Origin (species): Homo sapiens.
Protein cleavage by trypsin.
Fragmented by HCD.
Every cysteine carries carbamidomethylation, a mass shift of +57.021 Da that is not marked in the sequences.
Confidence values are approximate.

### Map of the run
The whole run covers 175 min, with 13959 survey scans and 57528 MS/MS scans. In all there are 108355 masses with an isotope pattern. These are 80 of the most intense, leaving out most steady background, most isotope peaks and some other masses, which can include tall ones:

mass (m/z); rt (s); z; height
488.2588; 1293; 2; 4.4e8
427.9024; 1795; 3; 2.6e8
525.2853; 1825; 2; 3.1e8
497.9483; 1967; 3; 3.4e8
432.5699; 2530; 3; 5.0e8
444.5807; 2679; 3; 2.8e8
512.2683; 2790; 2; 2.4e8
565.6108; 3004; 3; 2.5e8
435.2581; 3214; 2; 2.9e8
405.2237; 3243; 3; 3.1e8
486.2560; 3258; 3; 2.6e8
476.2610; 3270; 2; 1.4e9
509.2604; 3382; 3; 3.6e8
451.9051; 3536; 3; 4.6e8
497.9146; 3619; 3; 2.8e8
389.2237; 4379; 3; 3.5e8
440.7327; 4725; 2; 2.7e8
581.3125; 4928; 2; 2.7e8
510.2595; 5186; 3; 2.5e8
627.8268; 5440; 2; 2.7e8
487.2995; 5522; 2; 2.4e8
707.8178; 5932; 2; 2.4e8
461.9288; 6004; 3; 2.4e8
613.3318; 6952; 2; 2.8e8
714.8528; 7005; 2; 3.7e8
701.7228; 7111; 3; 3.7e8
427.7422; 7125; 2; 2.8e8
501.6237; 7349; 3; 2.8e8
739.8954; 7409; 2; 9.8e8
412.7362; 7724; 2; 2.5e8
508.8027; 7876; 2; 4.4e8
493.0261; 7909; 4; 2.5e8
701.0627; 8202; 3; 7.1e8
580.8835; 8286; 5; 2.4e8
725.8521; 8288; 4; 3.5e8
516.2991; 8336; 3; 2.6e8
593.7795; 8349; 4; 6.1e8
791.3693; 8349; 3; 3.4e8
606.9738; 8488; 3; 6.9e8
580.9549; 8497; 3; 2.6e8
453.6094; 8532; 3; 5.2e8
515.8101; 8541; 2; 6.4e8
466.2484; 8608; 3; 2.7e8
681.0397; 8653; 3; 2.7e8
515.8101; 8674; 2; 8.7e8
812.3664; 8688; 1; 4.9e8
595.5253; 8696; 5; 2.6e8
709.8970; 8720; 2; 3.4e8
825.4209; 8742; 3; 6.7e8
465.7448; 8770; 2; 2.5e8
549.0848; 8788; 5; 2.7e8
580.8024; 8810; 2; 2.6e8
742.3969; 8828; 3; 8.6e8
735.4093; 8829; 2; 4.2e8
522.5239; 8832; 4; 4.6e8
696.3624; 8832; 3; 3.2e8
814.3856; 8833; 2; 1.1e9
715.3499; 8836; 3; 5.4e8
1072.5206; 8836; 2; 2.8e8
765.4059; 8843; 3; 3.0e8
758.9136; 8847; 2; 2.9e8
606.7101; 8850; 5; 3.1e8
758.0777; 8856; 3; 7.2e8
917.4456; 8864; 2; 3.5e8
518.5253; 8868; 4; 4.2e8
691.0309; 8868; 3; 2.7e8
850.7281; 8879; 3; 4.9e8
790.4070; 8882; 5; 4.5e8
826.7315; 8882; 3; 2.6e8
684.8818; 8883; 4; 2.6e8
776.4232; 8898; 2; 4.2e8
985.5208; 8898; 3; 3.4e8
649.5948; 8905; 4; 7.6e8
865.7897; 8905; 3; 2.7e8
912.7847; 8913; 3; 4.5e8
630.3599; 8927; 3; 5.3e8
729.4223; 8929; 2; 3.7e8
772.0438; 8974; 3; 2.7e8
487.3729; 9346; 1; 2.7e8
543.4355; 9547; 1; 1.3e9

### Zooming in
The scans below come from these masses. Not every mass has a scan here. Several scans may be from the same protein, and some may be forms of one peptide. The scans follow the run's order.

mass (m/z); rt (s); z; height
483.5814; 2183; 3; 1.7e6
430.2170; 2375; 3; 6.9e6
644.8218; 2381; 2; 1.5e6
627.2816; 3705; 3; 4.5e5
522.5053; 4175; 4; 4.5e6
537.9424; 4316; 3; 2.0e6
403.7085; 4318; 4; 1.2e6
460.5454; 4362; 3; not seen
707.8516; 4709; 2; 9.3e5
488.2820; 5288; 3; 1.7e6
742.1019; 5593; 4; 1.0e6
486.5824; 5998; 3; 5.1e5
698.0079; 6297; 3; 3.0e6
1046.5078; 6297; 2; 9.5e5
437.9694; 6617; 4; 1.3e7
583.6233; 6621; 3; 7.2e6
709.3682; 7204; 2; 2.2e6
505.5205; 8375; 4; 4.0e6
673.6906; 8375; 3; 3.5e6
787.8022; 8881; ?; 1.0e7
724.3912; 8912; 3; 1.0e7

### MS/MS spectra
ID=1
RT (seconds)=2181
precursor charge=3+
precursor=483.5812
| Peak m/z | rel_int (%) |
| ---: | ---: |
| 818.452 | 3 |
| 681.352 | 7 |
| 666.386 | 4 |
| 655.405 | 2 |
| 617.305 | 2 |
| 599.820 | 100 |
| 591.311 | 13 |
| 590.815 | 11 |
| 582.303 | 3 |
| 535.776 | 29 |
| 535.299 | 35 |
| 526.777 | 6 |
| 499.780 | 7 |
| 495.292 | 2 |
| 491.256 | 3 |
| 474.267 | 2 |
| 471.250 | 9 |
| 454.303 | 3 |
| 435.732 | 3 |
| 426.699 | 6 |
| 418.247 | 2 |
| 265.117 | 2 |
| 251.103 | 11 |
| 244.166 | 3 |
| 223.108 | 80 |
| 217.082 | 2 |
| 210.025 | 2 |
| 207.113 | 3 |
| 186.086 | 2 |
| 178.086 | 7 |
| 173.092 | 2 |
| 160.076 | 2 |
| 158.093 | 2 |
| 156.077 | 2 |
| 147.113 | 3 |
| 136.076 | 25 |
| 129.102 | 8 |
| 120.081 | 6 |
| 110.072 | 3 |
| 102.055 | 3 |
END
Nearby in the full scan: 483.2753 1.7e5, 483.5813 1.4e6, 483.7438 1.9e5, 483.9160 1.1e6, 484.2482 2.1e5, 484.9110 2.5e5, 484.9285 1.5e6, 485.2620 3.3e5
Fragment assignments:
| m/z | ion |
|---|---|
| 147.113 | y1 |
| 418.247 | y7 2+ |
| 499.780 | y8 2+ |
| 535.299 | y9 2+ |
| 599.820 | y10 2+ |
| 681.352 | y11 2+ |
| 251.103 | b2 |
| 129.102 | y1-H2O |
| 655.405 | y6-NH3 |
| 590.815 | y10-H2O 2+ |
| 591.311 | y10-NH3 2+ |
| 223.108 | a2 |
| 102.055 | immonium E |
| 136.076 | immonium Y |
Sequence: SYEAYYARARAK (confidence 99%)

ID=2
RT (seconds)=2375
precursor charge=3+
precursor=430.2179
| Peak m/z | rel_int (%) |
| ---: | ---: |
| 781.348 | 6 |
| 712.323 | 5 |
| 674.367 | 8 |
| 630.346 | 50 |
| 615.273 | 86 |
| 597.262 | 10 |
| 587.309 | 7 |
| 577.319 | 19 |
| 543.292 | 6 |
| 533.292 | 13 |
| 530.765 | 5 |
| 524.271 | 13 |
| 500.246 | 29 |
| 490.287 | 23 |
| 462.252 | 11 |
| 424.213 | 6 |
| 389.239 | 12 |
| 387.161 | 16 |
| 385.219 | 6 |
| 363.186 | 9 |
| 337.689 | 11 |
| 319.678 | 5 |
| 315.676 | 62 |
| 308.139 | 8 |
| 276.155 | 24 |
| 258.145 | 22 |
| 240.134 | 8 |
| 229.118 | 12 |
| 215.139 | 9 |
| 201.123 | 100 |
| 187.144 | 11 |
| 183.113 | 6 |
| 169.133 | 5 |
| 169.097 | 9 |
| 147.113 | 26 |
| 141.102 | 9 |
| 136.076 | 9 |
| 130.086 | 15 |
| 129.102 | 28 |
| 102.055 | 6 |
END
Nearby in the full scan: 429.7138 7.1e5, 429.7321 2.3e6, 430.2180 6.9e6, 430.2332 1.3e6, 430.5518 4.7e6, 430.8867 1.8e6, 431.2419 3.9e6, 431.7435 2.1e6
Fragment assignments:
| m/z | ion |
|---|---|
| 147.113 | y1 |
| 276.155 | y2 |
| 389.239 | y3 |
| 490.287 | y4 |
| 577.319 | y5 |
| 674.367 | y6 |
| 337.689 | y6 2+ |
| 530.765 | y9 2+ |
| 587.309 | y10 2+ |
| 229.118 | b2 |
| 385.219 | b3 |
| 500.246 | b4 |
| 615.273 | b5 |
| 308.139 | b5 2+ |
| 712.323 | b6 |
| 129.102 | y1-H2O |
| 130.086 | y1-NH3 |
| 258.145 | y2-H2O |
| 597.262 | b5-H2O |
| 781.348 | b7-H2O |
| 201.123 | a2 |
| 424.213 | precursor-H2O 3+ |
| 187.144 | TI-CO internal |
| 215.139 | TI internal |
| 387.161 | RDD internal |
| 102.055 | immonium E |
Sequence: DLRDDPSTIEK (confidence 99%)

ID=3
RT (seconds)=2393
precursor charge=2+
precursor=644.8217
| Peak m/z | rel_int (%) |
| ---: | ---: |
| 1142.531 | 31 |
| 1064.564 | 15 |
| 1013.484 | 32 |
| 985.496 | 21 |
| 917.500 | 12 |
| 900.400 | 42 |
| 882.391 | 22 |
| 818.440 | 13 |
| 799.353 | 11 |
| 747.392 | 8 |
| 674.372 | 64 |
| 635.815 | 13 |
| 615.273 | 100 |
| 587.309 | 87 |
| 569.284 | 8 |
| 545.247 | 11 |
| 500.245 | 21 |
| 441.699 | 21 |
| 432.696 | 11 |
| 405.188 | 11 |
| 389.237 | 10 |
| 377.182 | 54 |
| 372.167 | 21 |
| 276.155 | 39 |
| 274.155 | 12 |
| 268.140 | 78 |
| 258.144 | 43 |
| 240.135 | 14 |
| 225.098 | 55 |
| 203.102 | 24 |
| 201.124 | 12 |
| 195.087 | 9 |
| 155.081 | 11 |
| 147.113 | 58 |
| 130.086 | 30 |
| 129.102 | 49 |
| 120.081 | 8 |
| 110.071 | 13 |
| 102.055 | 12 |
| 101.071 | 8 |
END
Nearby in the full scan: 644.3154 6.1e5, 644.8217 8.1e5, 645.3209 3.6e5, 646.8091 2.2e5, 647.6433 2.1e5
Same neutral mass as scan 2, in a different charge state and at about the same time. Shared peaks include that scan's b4, b5, y1, y2, y3, y6 and y10 2+.
Fragment assignments:
| m/z | ion |
|---|---|
| 147.113 | y1 |
| 276.155 | y2 |
| 389.237 | y3 |
| 674.372 | y6 |
| 587.309 | y10 2+ |
| 500.245 | b4 |
| 615.273 | b5 |
| 799.353 | b7 |
| 900.400 | b8 |
| 1013.484 | b9 |
| 1142.531 | b10 |
| 129.102 | y1-H2O |
| 130.086 | y1-NH3 |
| 258.144 | y2-H2O |
| 882.391 | b8-H2O |
| 441.699 | b8-H2O 2+ |
| 201.124 | a2 |
| 985.496 | a9 |
| 635.815 | precursor-H2O 2+ |
| 102.055 | immonium E |
Sequence: DLRDDPSTIEK (confidence 99%)

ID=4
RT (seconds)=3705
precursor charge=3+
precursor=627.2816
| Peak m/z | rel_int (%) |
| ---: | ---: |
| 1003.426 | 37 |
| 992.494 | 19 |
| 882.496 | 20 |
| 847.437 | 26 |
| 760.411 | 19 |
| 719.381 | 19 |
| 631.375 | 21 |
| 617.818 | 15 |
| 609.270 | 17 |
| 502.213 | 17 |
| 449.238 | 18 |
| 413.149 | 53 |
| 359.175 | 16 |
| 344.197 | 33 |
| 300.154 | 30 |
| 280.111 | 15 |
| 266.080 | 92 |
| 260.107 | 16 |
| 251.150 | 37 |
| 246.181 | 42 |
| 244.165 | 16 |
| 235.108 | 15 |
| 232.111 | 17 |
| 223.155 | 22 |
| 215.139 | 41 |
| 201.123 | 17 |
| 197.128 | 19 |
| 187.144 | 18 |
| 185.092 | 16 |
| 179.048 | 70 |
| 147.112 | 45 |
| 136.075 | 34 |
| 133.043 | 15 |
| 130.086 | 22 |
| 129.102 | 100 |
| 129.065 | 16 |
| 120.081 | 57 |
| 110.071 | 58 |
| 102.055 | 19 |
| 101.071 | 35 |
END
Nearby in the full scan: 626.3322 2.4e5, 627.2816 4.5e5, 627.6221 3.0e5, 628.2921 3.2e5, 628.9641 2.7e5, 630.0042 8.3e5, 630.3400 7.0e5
Fragment assignments: -
Sequence: unknown

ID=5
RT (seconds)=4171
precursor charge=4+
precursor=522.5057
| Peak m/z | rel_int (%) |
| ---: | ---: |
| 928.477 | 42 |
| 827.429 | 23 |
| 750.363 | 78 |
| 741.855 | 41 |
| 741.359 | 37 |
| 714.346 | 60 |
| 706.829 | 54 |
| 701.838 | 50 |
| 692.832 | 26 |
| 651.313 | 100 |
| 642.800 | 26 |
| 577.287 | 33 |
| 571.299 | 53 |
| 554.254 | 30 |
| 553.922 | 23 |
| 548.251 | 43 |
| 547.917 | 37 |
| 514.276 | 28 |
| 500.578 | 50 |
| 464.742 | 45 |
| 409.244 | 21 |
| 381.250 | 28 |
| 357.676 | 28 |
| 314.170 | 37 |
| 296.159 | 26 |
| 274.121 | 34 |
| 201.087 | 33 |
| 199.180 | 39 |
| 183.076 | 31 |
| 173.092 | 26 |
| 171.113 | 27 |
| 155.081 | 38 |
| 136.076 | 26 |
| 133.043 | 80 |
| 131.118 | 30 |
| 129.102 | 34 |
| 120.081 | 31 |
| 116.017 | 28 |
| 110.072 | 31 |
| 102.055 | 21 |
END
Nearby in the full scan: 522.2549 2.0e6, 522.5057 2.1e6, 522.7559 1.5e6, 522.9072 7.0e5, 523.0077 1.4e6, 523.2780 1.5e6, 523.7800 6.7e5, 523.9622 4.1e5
Fragment assignments:
| m/z | ion |
|---|---|
| 577.287 | y4 |
| 714.346 | y5 |
| 357.676 | y5 2+ |
| 827.429 | y6 |
| 928.477 | y7 |
| 464.742 | y7 2+ |
| 514.276 | y8 2+ |
| 571.299 | y9 2+ |
| 651.313 | y10 2+ |
| 701.838 | y11 2+ |
| 750.363 | y12 2+ |
| 500.578 | y12 3+ |
| 553.922 | y13 3+ |
| 201.087 | b2 |
| 314.170 | b3 |
| 129.102 | y1-H2O |
| 642.800 | y10-NH3 2+ |
| 692.832 | y11-H2O 2+ |
| 741.359 | y12-H2O 2+ |
| 741.855 | y12-NH3 2+ |
| 183.076 | b2-H2O |
| 296.159 | b3-H2O |
| 409.244 | b4-H2O |
| 102.055 | a1 |
| 173.092 | a2 |
| 274.121 | IC internal |
| 110.072 | immonium H |
| 133.043 | immonium C(cam) |
| 554.254 | y13 3+ M+1 |
Sequence: EALICPTCNVTIHNRCK with an M+1 precursor (confidence 99%)

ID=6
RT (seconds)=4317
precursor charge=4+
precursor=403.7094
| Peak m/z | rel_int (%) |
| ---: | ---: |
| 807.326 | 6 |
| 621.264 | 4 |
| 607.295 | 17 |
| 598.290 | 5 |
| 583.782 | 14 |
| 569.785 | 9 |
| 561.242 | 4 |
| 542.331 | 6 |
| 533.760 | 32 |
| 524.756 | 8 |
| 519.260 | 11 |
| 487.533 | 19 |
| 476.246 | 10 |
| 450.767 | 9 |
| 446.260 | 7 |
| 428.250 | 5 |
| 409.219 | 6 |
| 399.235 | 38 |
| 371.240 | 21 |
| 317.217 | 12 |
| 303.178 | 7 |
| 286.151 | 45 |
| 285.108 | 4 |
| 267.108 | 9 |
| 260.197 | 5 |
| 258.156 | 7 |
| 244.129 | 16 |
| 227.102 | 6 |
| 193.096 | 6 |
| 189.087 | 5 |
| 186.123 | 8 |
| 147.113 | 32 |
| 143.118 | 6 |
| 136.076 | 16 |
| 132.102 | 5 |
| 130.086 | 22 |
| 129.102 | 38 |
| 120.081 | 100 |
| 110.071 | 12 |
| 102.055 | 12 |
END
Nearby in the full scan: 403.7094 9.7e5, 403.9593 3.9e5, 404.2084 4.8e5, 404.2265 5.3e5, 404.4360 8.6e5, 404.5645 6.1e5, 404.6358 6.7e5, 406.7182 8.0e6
Fragment assignments:
| m/z | ion |
|---|---|
| 147.113 | y1 |
| 260.197 | y2 |
| 317.217 | y3 |
| 446.260 | y4 |
| 476.246 | y8 2+ |
| 533.760 | y9 2+ |
| 607.295 | y10 2+ |
| 286.151 | b2 |
| 399.235 | b3 |
| 409.219 | b6 2+ |
| 519.260 | b8 2+ |
| 583.782 | b9 2+ |
| 129.102 | y1-H2O |
| 130.086 | y1-NH3 |
| 428.250 | y4-H2O |
| 524.756 | y9-H2O 2+ |
| 598.290 | y10-H2O 2+ |
| 258.156 | a2 |
| 371.240 | a3 |
| 102.055 | immonium E |
| 120.081 | immonium F |
| 136.076 | immonium Y |
Sequence: REIFDRYGEEGLK (confidence 99%)

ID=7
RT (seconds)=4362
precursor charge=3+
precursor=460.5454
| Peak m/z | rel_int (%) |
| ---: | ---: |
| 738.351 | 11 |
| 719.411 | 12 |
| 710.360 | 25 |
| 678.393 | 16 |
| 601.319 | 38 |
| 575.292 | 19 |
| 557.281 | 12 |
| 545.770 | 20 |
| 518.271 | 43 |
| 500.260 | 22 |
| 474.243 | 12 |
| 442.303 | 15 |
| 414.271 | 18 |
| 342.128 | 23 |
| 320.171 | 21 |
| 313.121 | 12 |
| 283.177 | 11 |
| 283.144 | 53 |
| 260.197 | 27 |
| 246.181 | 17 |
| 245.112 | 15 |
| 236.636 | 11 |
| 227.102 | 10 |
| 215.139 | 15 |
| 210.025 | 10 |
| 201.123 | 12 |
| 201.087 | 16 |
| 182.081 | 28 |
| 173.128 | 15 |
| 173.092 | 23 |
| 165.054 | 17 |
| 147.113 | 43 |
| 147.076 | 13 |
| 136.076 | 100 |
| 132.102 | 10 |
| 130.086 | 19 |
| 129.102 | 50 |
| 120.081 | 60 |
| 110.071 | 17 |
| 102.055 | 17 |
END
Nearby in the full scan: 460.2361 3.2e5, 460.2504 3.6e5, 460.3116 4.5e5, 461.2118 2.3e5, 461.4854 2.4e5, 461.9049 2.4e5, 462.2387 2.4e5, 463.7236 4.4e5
Fragment assignments:
| m/z | ion |
|---|---|
| 147.113 | y1 |
| 545.770 | y10 2+ |
| 129.102 | y1-H2O |
| 130.086 | y1-NH3 |
| 147.076 | a2 |
| 110.071 | immonium H |
| 120.081 | immonium F |
Sequence: SSDPSHMVASFSK (confidence 60%); alternatively VTQCDEENGTVK (confidence 5%); alternatively other (confidence 35%)
More than one peptide fits the precursor and some of the fragments.

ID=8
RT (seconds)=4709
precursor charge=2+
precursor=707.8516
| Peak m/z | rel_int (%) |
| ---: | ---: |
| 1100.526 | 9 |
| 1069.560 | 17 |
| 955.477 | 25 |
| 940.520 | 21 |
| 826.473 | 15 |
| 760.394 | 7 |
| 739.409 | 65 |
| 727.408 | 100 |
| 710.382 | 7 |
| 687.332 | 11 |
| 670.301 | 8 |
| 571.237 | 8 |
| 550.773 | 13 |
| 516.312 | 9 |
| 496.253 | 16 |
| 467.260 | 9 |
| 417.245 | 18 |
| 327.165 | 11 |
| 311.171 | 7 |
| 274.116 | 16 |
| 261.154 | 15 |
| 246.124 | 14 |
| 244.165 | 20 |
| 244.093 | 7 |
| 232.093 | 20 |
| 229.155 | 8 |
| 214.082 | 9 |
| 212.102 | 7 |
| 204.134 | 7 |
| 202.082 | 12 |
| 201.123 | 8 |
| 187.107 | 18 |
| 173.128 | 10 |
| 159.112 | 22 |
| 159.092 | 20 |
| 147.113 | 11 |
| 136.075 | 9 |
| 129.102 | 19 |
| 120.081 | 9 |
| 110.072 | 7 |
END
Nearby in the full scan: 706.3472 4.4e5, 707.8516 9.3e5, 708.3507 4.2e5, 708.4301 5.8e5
Fragment assignments:
| m/z | ion |
|---|---|
| 147.113 | y1 |
| 244.165 | y2 |
| 739.409 | y8 |
| 955.477 | y10 |
| 187.107 | b2 |
| 129.102 | y1-H2O |
| 159.112 | a2 |
| 212.102 | PGG internal |
| 496.253 | PGGGQV internal |
| 159.092 | immonium W |
Sequence: SVSWSEPGGGQVPK (confidence 90%)
Likely interfering peptide: SGSLENVPNVGVNK [z=2] - b3 232.093, y2 261.154, y4 417.245, y5 516.312, b7 687.332, y7 727.408, y8 826.473, y9 940.520, y10 1069.560

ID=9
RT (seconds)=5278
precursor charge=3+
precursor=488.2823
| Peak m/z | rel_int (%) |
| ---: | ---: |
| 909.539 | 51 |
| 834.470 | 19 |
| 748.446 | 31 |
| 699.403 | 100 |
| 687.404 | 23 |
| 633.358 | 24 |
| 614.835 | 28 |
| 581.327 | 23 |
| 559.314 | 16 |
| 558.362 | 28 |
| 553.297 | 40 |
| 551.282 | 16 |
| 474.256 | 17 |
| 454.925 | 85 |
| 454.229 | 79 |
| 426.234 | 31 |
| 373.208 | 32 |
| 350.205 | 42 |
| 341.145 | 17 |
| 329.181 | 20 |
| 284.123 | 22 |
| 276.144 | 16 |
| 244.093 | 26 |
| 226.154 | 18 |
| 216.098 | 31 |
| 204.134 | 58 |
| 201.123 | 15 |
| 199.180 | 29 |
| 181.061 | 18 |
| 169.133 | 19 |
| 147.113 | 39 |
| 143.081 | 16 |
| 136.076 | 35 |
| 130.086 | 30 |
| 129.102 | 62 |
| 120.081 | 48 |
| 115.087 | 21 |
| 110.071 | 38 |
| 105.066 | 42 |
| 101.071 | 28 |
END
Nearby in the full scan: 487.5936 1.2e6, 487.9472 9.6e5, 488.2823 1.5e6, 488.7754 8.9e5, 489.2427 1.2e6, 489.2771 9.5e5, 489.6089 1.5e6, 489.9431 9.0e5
Fragment assignments:
| m/z | ion |
|---|---|
| 147.113 | y1 |
| 373.208 | y3 |
| 474.256 | y4 |
| 699.403 | y6 |
| 350.205 | y6 2+ |
| 909.539 | y8 |
| 633.358 | y12 2+ |
| 454.925 | y13 3+ |
| 553.297 | b6 |
| 129.102 | y1-H2O |
| 130.086 | y1-NH3 |
| 169.133 | a2 |
| 226.154 | a3 |
| 244.093 | GEG internal |
| 284.123 | PGE internal |
| 341.145 | PGEG internal |
| 454.229 | PGEGL internal |
| 551.282 | PGEGLP internal |
Sequence: VPGEGLPLPKTPEK with an M+1 precursor (confidence 90%)

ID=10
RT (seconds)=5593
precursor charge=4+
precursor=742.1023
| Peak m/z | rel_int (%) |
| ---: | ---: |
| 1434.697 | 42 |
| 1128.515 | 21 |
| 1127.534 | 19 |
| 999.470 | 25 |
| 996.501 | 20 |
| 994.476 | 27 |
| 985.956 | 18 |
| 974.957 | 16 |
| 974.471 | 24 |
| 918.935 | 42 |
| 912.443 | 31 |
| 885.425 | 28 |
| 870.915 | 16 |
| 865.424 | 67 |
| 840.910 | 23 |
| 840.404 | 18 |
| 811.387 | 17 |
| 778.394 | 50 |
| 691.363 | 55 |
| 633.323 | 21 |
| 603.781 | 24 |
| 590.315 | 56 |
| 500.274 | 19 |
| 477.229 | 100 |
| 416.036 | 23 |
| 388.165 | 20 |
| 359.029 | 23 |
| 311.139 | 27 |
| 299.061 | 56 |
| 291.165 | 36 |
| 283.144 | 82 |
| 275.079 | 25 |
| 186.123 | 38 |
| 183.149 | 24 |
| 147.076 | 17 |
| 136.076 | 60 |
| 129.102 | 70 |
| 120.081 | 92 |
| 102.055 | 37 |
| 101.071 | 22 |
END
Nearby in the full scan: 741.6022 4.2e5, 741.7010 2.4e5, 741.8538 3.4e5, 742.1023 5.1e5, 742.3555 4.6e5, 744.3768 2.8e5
Fragment assignments:
| m/z | ion |
|---|---|
| 291.165 | y3 |
| 477.229 | y5 |
| 590.315 | y6 |
| 691.363 | y7 |
| 778.394 | y8 |
| 865.424 | y9 |
| 994.476 | y10 |
| 1434.697 | y14 |
| 918.935 | y18 2+ |
| 311.139 | b2 |
| 811.387 | b6 |
| 912.443 | b7 |
| 999.470 | b8 |
| 1127.534 | b9 |
| 129.102 | y1-H2O |
| 603.781 | y12-H2O 2+ |
| 1128.515 | b20-NH3 2+ |
| 283.144 | a2 |
| 186.123 | GK internal |
| 275.079 | GCG internal |
| 101.071 | immonium Q |
| 102.055 | immonium E |
| 120.081 | immonium F |
| 136.076 | immonium Y |
Sequence: FYLRACTSQGCGKPITEESSTLGEGSK with an M+2 precursor (confidence 60%); alternatively FYLRACTSQ[+0.9840]GCGKPITEESSTLGEGSK with an M+1 precursor (confidence 40%)
Deamidation and a 13C precursor both add about 1 Da.

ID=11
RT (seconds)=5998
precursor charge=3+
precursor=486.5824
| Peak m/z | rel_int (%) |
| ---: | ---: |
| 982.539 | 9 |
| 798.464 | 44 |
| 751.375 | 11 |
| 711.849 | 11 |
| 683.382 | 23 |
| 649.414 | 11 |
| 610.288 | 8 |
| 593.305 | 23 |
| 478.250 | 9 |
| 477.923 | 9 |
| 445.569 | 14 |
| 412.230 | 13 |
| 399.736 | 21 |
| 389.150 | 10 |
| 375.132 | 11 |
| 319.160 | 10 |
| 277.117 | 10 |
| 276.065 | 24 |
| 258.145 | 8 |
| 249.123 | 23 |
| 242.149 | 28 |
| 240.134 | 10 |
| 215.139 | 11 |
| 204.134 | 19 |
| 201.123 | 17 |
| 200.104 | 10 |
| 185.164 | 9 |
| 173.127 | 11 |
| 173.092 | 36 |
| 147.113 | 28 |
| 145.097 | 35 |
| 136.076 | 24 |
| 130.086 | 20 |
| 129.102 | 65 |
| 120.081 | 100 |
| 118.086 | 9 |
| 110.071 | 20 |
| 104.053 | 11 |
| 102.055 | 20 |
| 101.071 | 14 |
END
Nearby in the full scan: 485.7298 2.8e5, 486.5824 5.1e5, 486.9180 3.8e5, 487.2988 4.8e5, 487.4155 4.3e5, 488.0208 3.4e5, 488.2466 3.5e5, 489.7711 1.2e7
Fragment assignments:
| m/z | ion |
|---|---|
| 147.113 | y1 |
| 412.230 | y3 |
| 683.382 | y6 |
| 982.539 | y9 |
| 277.117 | b2 |
| 129.102 | y1-H2O |
| 130.086 | y1-NH3 |
| 258.145 | y2-NH3 |
| 249.123 | a2 |
| 101.071 | immonium Q |
| 102.055 | immonium E |
| 110.071 | immonium H |
| 120.081 | immonium F |
Sequence: FEAQDALSAIHQK (confidence 85%); alternatively other (confidence 15%)

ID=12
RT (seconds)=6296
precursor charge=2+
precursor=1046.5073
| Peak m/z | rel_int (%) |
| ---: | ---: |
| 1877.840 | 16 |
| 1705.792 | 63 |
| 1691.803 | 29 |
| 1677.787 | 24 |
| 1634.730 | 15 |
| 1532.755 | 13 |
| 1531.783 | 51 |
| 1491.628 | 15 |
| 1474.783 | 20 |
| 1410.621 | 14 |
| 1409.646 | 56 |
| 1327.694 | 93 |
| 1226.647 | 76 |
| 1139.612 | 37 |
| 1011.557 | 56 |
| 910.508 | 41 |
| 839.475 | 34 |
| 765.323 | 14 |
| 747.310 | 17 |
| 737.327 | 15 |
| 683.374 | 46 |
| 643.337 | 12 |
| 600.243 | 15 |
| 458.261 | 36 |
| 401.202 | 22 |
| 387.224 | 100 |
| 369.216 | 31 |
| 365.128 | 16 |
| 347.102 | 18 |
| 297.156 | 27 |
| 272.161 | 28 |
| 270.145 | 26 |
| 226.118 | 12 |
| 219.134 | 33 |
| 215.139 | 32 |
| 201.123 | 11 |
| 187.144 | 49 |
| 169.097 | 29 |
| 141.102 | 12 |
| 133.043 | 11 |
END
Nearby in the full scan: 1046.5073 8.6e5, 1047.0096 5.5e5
Fragment assignments:
| m/z | ion |
|---|---|
| 219.134 | y2 |
| 387.224 | y4 |
| 458.261 | y5 |
| 683.374 | y7 |
| 839.475 | y8 |
| 910.508 | y9 |
| 1011.557 | y10 |
| 1139.612 | y11 |
| 1226.647 | y12 |
| 1327.694 | y13 |
| 1531.783 | y15 |
| 1691.803 | y16 |
| 215.139 | b2 |
| 272.161 | b3 |
| 401.202 | b4 |
| 765.323 | b7 |
| 1409.646 | b13 |
| 1705.792 | b16 |
| 201.123 | y2-H2O |
| 369.216 | y4-H2O |
| 600.243 | b6-H2O |
| 747.310 | b7-H2O |
| 187.144 | a2 |
| 737.327 | a7 |
| 141.102 | AP-CO internal |
| 169.097 | AP internal |
| 226.118 | PQ internal |
| 270.145 | PAT internal |
| 297.156 | PQA internal |
| 347.102 | GEC internal |
| 365.128 | CGF internal |
| 133.043 | immonium C(cam) |
Sequence: TLGECGFTSQTARPQAPATV (confidence 99%)

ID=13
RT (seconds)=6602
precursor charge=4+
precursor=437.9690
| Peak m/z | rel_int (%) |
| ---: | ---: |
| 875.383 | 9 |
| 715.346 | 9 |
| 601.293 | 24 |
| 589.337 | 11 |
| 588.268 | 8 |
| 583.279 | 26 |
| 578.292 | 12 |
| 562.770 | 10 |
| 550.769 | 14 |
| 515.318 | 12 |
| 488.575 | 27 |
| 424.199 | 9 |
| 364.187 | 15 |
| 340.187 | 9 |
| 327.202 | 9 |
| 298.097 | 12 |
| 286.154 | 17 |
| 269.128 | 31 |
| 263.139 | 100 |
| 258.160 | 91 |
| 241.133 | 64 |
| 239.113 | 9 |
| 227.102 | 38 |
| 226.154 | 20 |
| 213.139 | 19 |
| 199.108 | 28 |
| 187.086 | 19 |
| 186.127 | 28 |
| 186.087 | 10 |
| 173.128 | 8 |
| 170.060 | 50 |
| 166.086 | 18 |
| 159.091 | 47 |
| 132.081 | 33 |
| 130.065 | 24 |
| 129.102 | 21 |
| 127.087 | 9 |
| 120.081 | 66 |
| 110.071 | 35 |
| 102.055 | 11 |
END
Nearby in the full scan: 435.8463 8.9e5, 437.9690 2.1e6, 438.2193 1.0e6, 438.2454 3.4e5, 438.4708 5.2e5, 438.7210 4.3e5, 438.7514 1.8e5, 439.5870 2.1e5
Fragment assignments:
| m/z | ion |
|---|---|
| 166.086 | y1 |
| 263.139 | y2 |
| 364.187 | y3 |
| 589.337 | y5 |
| 562.770 | y9 2+ |
| 488.575 | y12 3+ |
| 286.154 | b2 |
| 258.160 | a2 |
| 199.108 | TP internal |
| 226.154 | PK internal |
| 227.102 | PE internal |
| 239.113 | TH internal |
| 298.097 | HC internal |
| 327.202 | PKT internal |
| 340.187 | PEI internal |
| 578.292 | PEITH internal |
| 102.055 | immonium E |
| 110.071 | immonium H |
| 120.081 | immonium F |
| 159.091 | immonium W |
Sequence: WVPEITHHCPKTPF (confidence 90%)

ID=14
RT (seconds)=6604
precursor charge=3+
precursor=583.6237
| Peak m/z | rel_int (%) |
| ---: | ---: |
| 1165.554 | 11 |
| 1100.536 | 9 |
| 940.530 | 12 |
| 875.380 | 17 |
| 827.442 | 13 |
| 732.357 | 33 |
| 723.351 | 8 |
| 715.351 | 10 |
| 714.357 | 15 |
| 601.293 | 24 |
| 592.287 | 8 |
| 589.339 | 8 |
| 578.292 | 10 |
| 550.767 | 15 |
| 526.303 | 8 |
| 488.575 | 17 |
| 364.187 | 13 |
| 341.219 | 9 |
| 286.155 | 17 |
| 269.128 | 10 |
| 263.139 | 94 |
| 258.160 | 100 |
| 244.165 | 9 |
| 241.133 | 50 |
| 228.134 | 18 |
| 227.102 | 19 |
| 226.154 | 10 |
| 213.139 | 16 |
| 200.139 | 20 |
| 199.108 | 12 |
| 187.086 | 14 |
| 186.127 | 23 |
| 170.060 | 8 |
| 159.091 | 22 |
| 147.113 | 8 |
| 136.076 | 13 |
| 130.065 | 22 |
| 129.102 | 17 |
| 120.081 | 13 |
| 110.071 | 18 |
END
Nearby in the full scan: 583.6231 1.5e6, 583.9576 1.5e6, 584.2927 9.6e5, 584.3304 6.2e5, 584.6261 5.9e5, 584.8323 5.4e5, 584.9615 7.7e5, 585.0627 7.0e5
The same neutral mass as scan 13, at another charge and at about the same time. Shared peaks include that scan's b2, y2, y3, y5 and y12 3+.
Fragment assignments:
| m/z | ion |
|---|---|
| 263.139 | y2 |
| 364.187 | y3 |
| 589.339 | y5 |
| 732.357 | y12 2+ |
| 488.575 | y12 3+ |
| 286.155 | b2 |
| 723.351 | y12-H2O 2+ |
| 258.160 | a2 |
| 199.108 | TP internal |
| 226.154 | PK internal |
| 227.102 | PE internal |
| 578.292 | PEITH internal |
| 715.351 | PEITHH internal |
| 110.071 | immonium H |
| 120.081 | immonium F |
| 159.091 | immonium W |
Sequence: WVPEITHHCPKTPF (confidence 90%)

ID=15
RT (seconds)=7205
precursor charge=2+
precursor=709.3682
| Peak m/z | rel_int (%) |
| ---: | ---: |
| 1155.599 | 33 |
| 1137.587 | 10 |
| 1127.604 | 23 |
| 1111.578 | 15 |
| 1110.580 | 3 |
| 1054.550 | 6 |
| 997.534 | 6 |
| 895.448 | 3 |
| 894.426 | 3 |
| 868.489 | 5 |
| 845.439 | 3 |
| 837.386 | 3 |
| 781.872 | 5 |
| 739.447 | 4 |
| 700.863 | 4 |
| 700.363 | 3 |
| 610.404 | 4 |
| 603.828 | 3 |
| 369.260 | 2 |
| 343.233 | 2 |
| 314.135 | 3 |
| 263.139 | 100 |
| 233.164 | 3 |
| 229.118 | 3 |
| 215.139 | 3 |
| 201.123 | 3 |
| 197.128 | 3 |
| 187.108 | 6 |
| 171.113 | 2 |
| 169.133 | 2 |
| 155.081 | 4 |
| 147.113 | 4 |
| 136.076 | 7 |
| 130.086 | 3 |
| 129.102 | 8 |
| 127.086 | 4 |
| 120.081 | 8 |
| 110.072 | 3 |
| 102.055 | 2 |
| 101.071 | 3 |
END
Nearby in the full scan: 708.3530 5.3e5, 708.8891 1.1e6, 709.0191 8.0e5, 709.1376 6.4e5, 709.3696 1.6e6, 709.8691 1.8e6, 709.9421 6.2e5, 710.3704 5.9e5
Fragment assignments:
| m/z | ion |
|---|---|
| 263.139 | y2 |
| 369.260 | b3 |
| 610.404 | b5 |
| 739.447 | b6 |
| 868.489 | b7 |
| 997.534 | b8 |
| 1054.550 | b9 |
| 1155.599 | b10 |
| 1137.587 | b10-H2O |
| 1127.604 | a10 |
| 700.363 | precursor-H2O 2+ |
| 700.863 | precursor-NH3 2+ |
| 101.071 | immonium Q |
| 102.055 | immonium E |
| 120.081 | immonium F |
Sequence: VIRLQEEEGTPF (confidence 99%)

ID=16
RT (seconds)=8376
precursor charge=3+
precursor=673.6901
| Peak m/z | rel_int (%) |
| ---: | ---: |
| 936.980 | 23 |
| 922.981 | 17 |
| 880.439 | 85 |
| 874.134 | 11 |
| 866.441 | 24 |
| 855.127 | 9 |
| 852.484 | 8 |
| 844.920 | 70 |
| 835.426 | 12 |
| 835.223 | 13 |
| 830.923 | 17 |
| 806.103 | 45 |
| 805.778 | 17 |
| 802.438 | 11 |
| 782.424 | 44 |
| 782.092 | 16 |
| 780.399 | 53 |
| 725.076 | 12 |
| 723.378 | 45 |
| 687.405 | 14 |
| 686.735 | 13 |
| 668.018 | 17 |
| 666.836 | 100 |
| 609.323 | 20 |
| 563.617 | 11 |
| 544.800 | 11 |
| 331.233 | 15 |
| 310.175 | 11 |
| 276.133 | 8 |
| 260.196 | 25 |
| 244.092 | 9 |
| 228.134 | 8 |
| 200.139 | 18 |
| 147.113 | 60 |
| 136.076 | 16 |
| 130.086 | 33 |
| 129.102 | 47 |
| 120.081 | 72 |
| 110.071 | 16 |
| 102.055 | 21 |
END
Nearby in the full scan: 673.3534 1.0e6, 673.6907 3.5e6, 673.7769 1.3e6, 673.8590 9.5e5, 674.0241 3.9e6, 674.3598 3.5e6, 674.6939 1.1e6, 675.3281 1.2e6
Fragment assignments:
| m/z | ion |
|---|---|
| 147.113 | y1 |
| 260.196 | y2 |
| 331.233 | y3 |
| 687.405 | y6 |
| 544.800 | b10 2+ |
| 609.323 | b11 2+ |
| 666.836 | b12 2+ |
| 723.378 | b13 2+ |
| 780.399 | b14 2+ |
| 844.920 | b15 2+ |
| 880.439 | b16 2+ |
| 936.980 | b17 2+ |
| 129.102 | y1-H2O |
| 130.086 | y1-NH3 |
| 922.981 | y17-H2O 2+ |
| 668.018 | precursor-NH3 3+ |
| 200.139 | LN-CO internal |
| 228.134 | LN internal |
| 244.092 | NE internal |
| 276.133 | QF internal |
| 102.055 | immonium E |
| 120.081 | immonium F |
Sequence: RSSRQFAAALEDLNEAIK (confidence 90%)

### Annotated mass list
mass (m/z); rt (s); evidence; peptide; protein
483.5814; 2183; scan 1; SYEAYYARARAK; TANC2
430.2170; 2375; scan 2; DLRDDPSTIEK; CDC42
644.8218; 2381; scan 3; DLRDDPSTIEK; CDC42
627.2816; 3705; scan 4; unassigned; -
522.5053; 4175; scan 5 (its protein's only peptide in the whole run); EALICPTCNVTIHNRCK with an M+1 precursor; ARHGEF2 (rests on one peptide)
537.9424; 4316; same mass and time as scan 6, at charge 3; REIFDRYGEEGLK; DNAJB1
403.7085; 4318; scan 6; REIFDRYGEEGLK; DNAJB1
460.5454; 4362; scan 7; SSDPSHMVASFSK (uncertain); STRN, if the peptide is right
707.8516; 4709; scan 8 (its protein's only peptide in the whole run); SVSWSEPGGGQVPK; GRM1 (rests on one peptide)
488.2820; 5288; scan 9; VPGEGLPLPKTPEK with an M+1 precursor; DNAJB1
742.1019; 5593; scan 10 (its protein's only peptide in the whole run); FYLRACTSQGCGKPITEESSTLGEGSK with an M+2 precursor (uncertain); CHL1 (rests on one peptide)
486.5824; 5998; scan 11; FEAQDALSAIHQK; EXOC2
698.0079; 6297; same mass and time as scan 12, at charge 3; TLGECGFTSQTARPQAPATV; ELOB
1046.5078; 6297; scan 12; TLGECGFTSQTARPQAPATV; ELOB
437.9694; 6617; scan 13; WVPEITHHCPKTPF; CDC42
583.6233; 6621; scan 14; WVPEITHHCPKTPF; CDC42
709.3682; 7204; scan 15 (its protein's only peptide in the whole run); VIRLQEEEGTPF; CDK14 (rests on one peptide)
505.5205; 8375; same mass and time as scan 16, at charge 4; RSSRQFAAALEDLNEAIK; TANC2
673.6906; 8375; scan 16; RSSRQFAAALEDLNEAIK; TANC2
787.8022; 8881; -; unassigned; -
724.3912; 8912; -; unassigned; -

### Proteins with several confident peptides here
- Scans 1 and 16: 2 peptides of Protein TANC2 (TANC2, Q9HCD6). These scans cover residues 1324-1353 of its 1990 residues.
- Scans 2, 3, 13 and 14: 2 peptides of Cell division control protein 42 homolog (CDC42, P60953). These scans cover residues 97-110 and 118-128 of its 191 residues.
- Scans 6 and 9: 2 peptides of DnaJ homolog subfamily B member 1 (DNAJB1, P25685). These scans cover residues 61-73 and 297-310 of its 340 residues.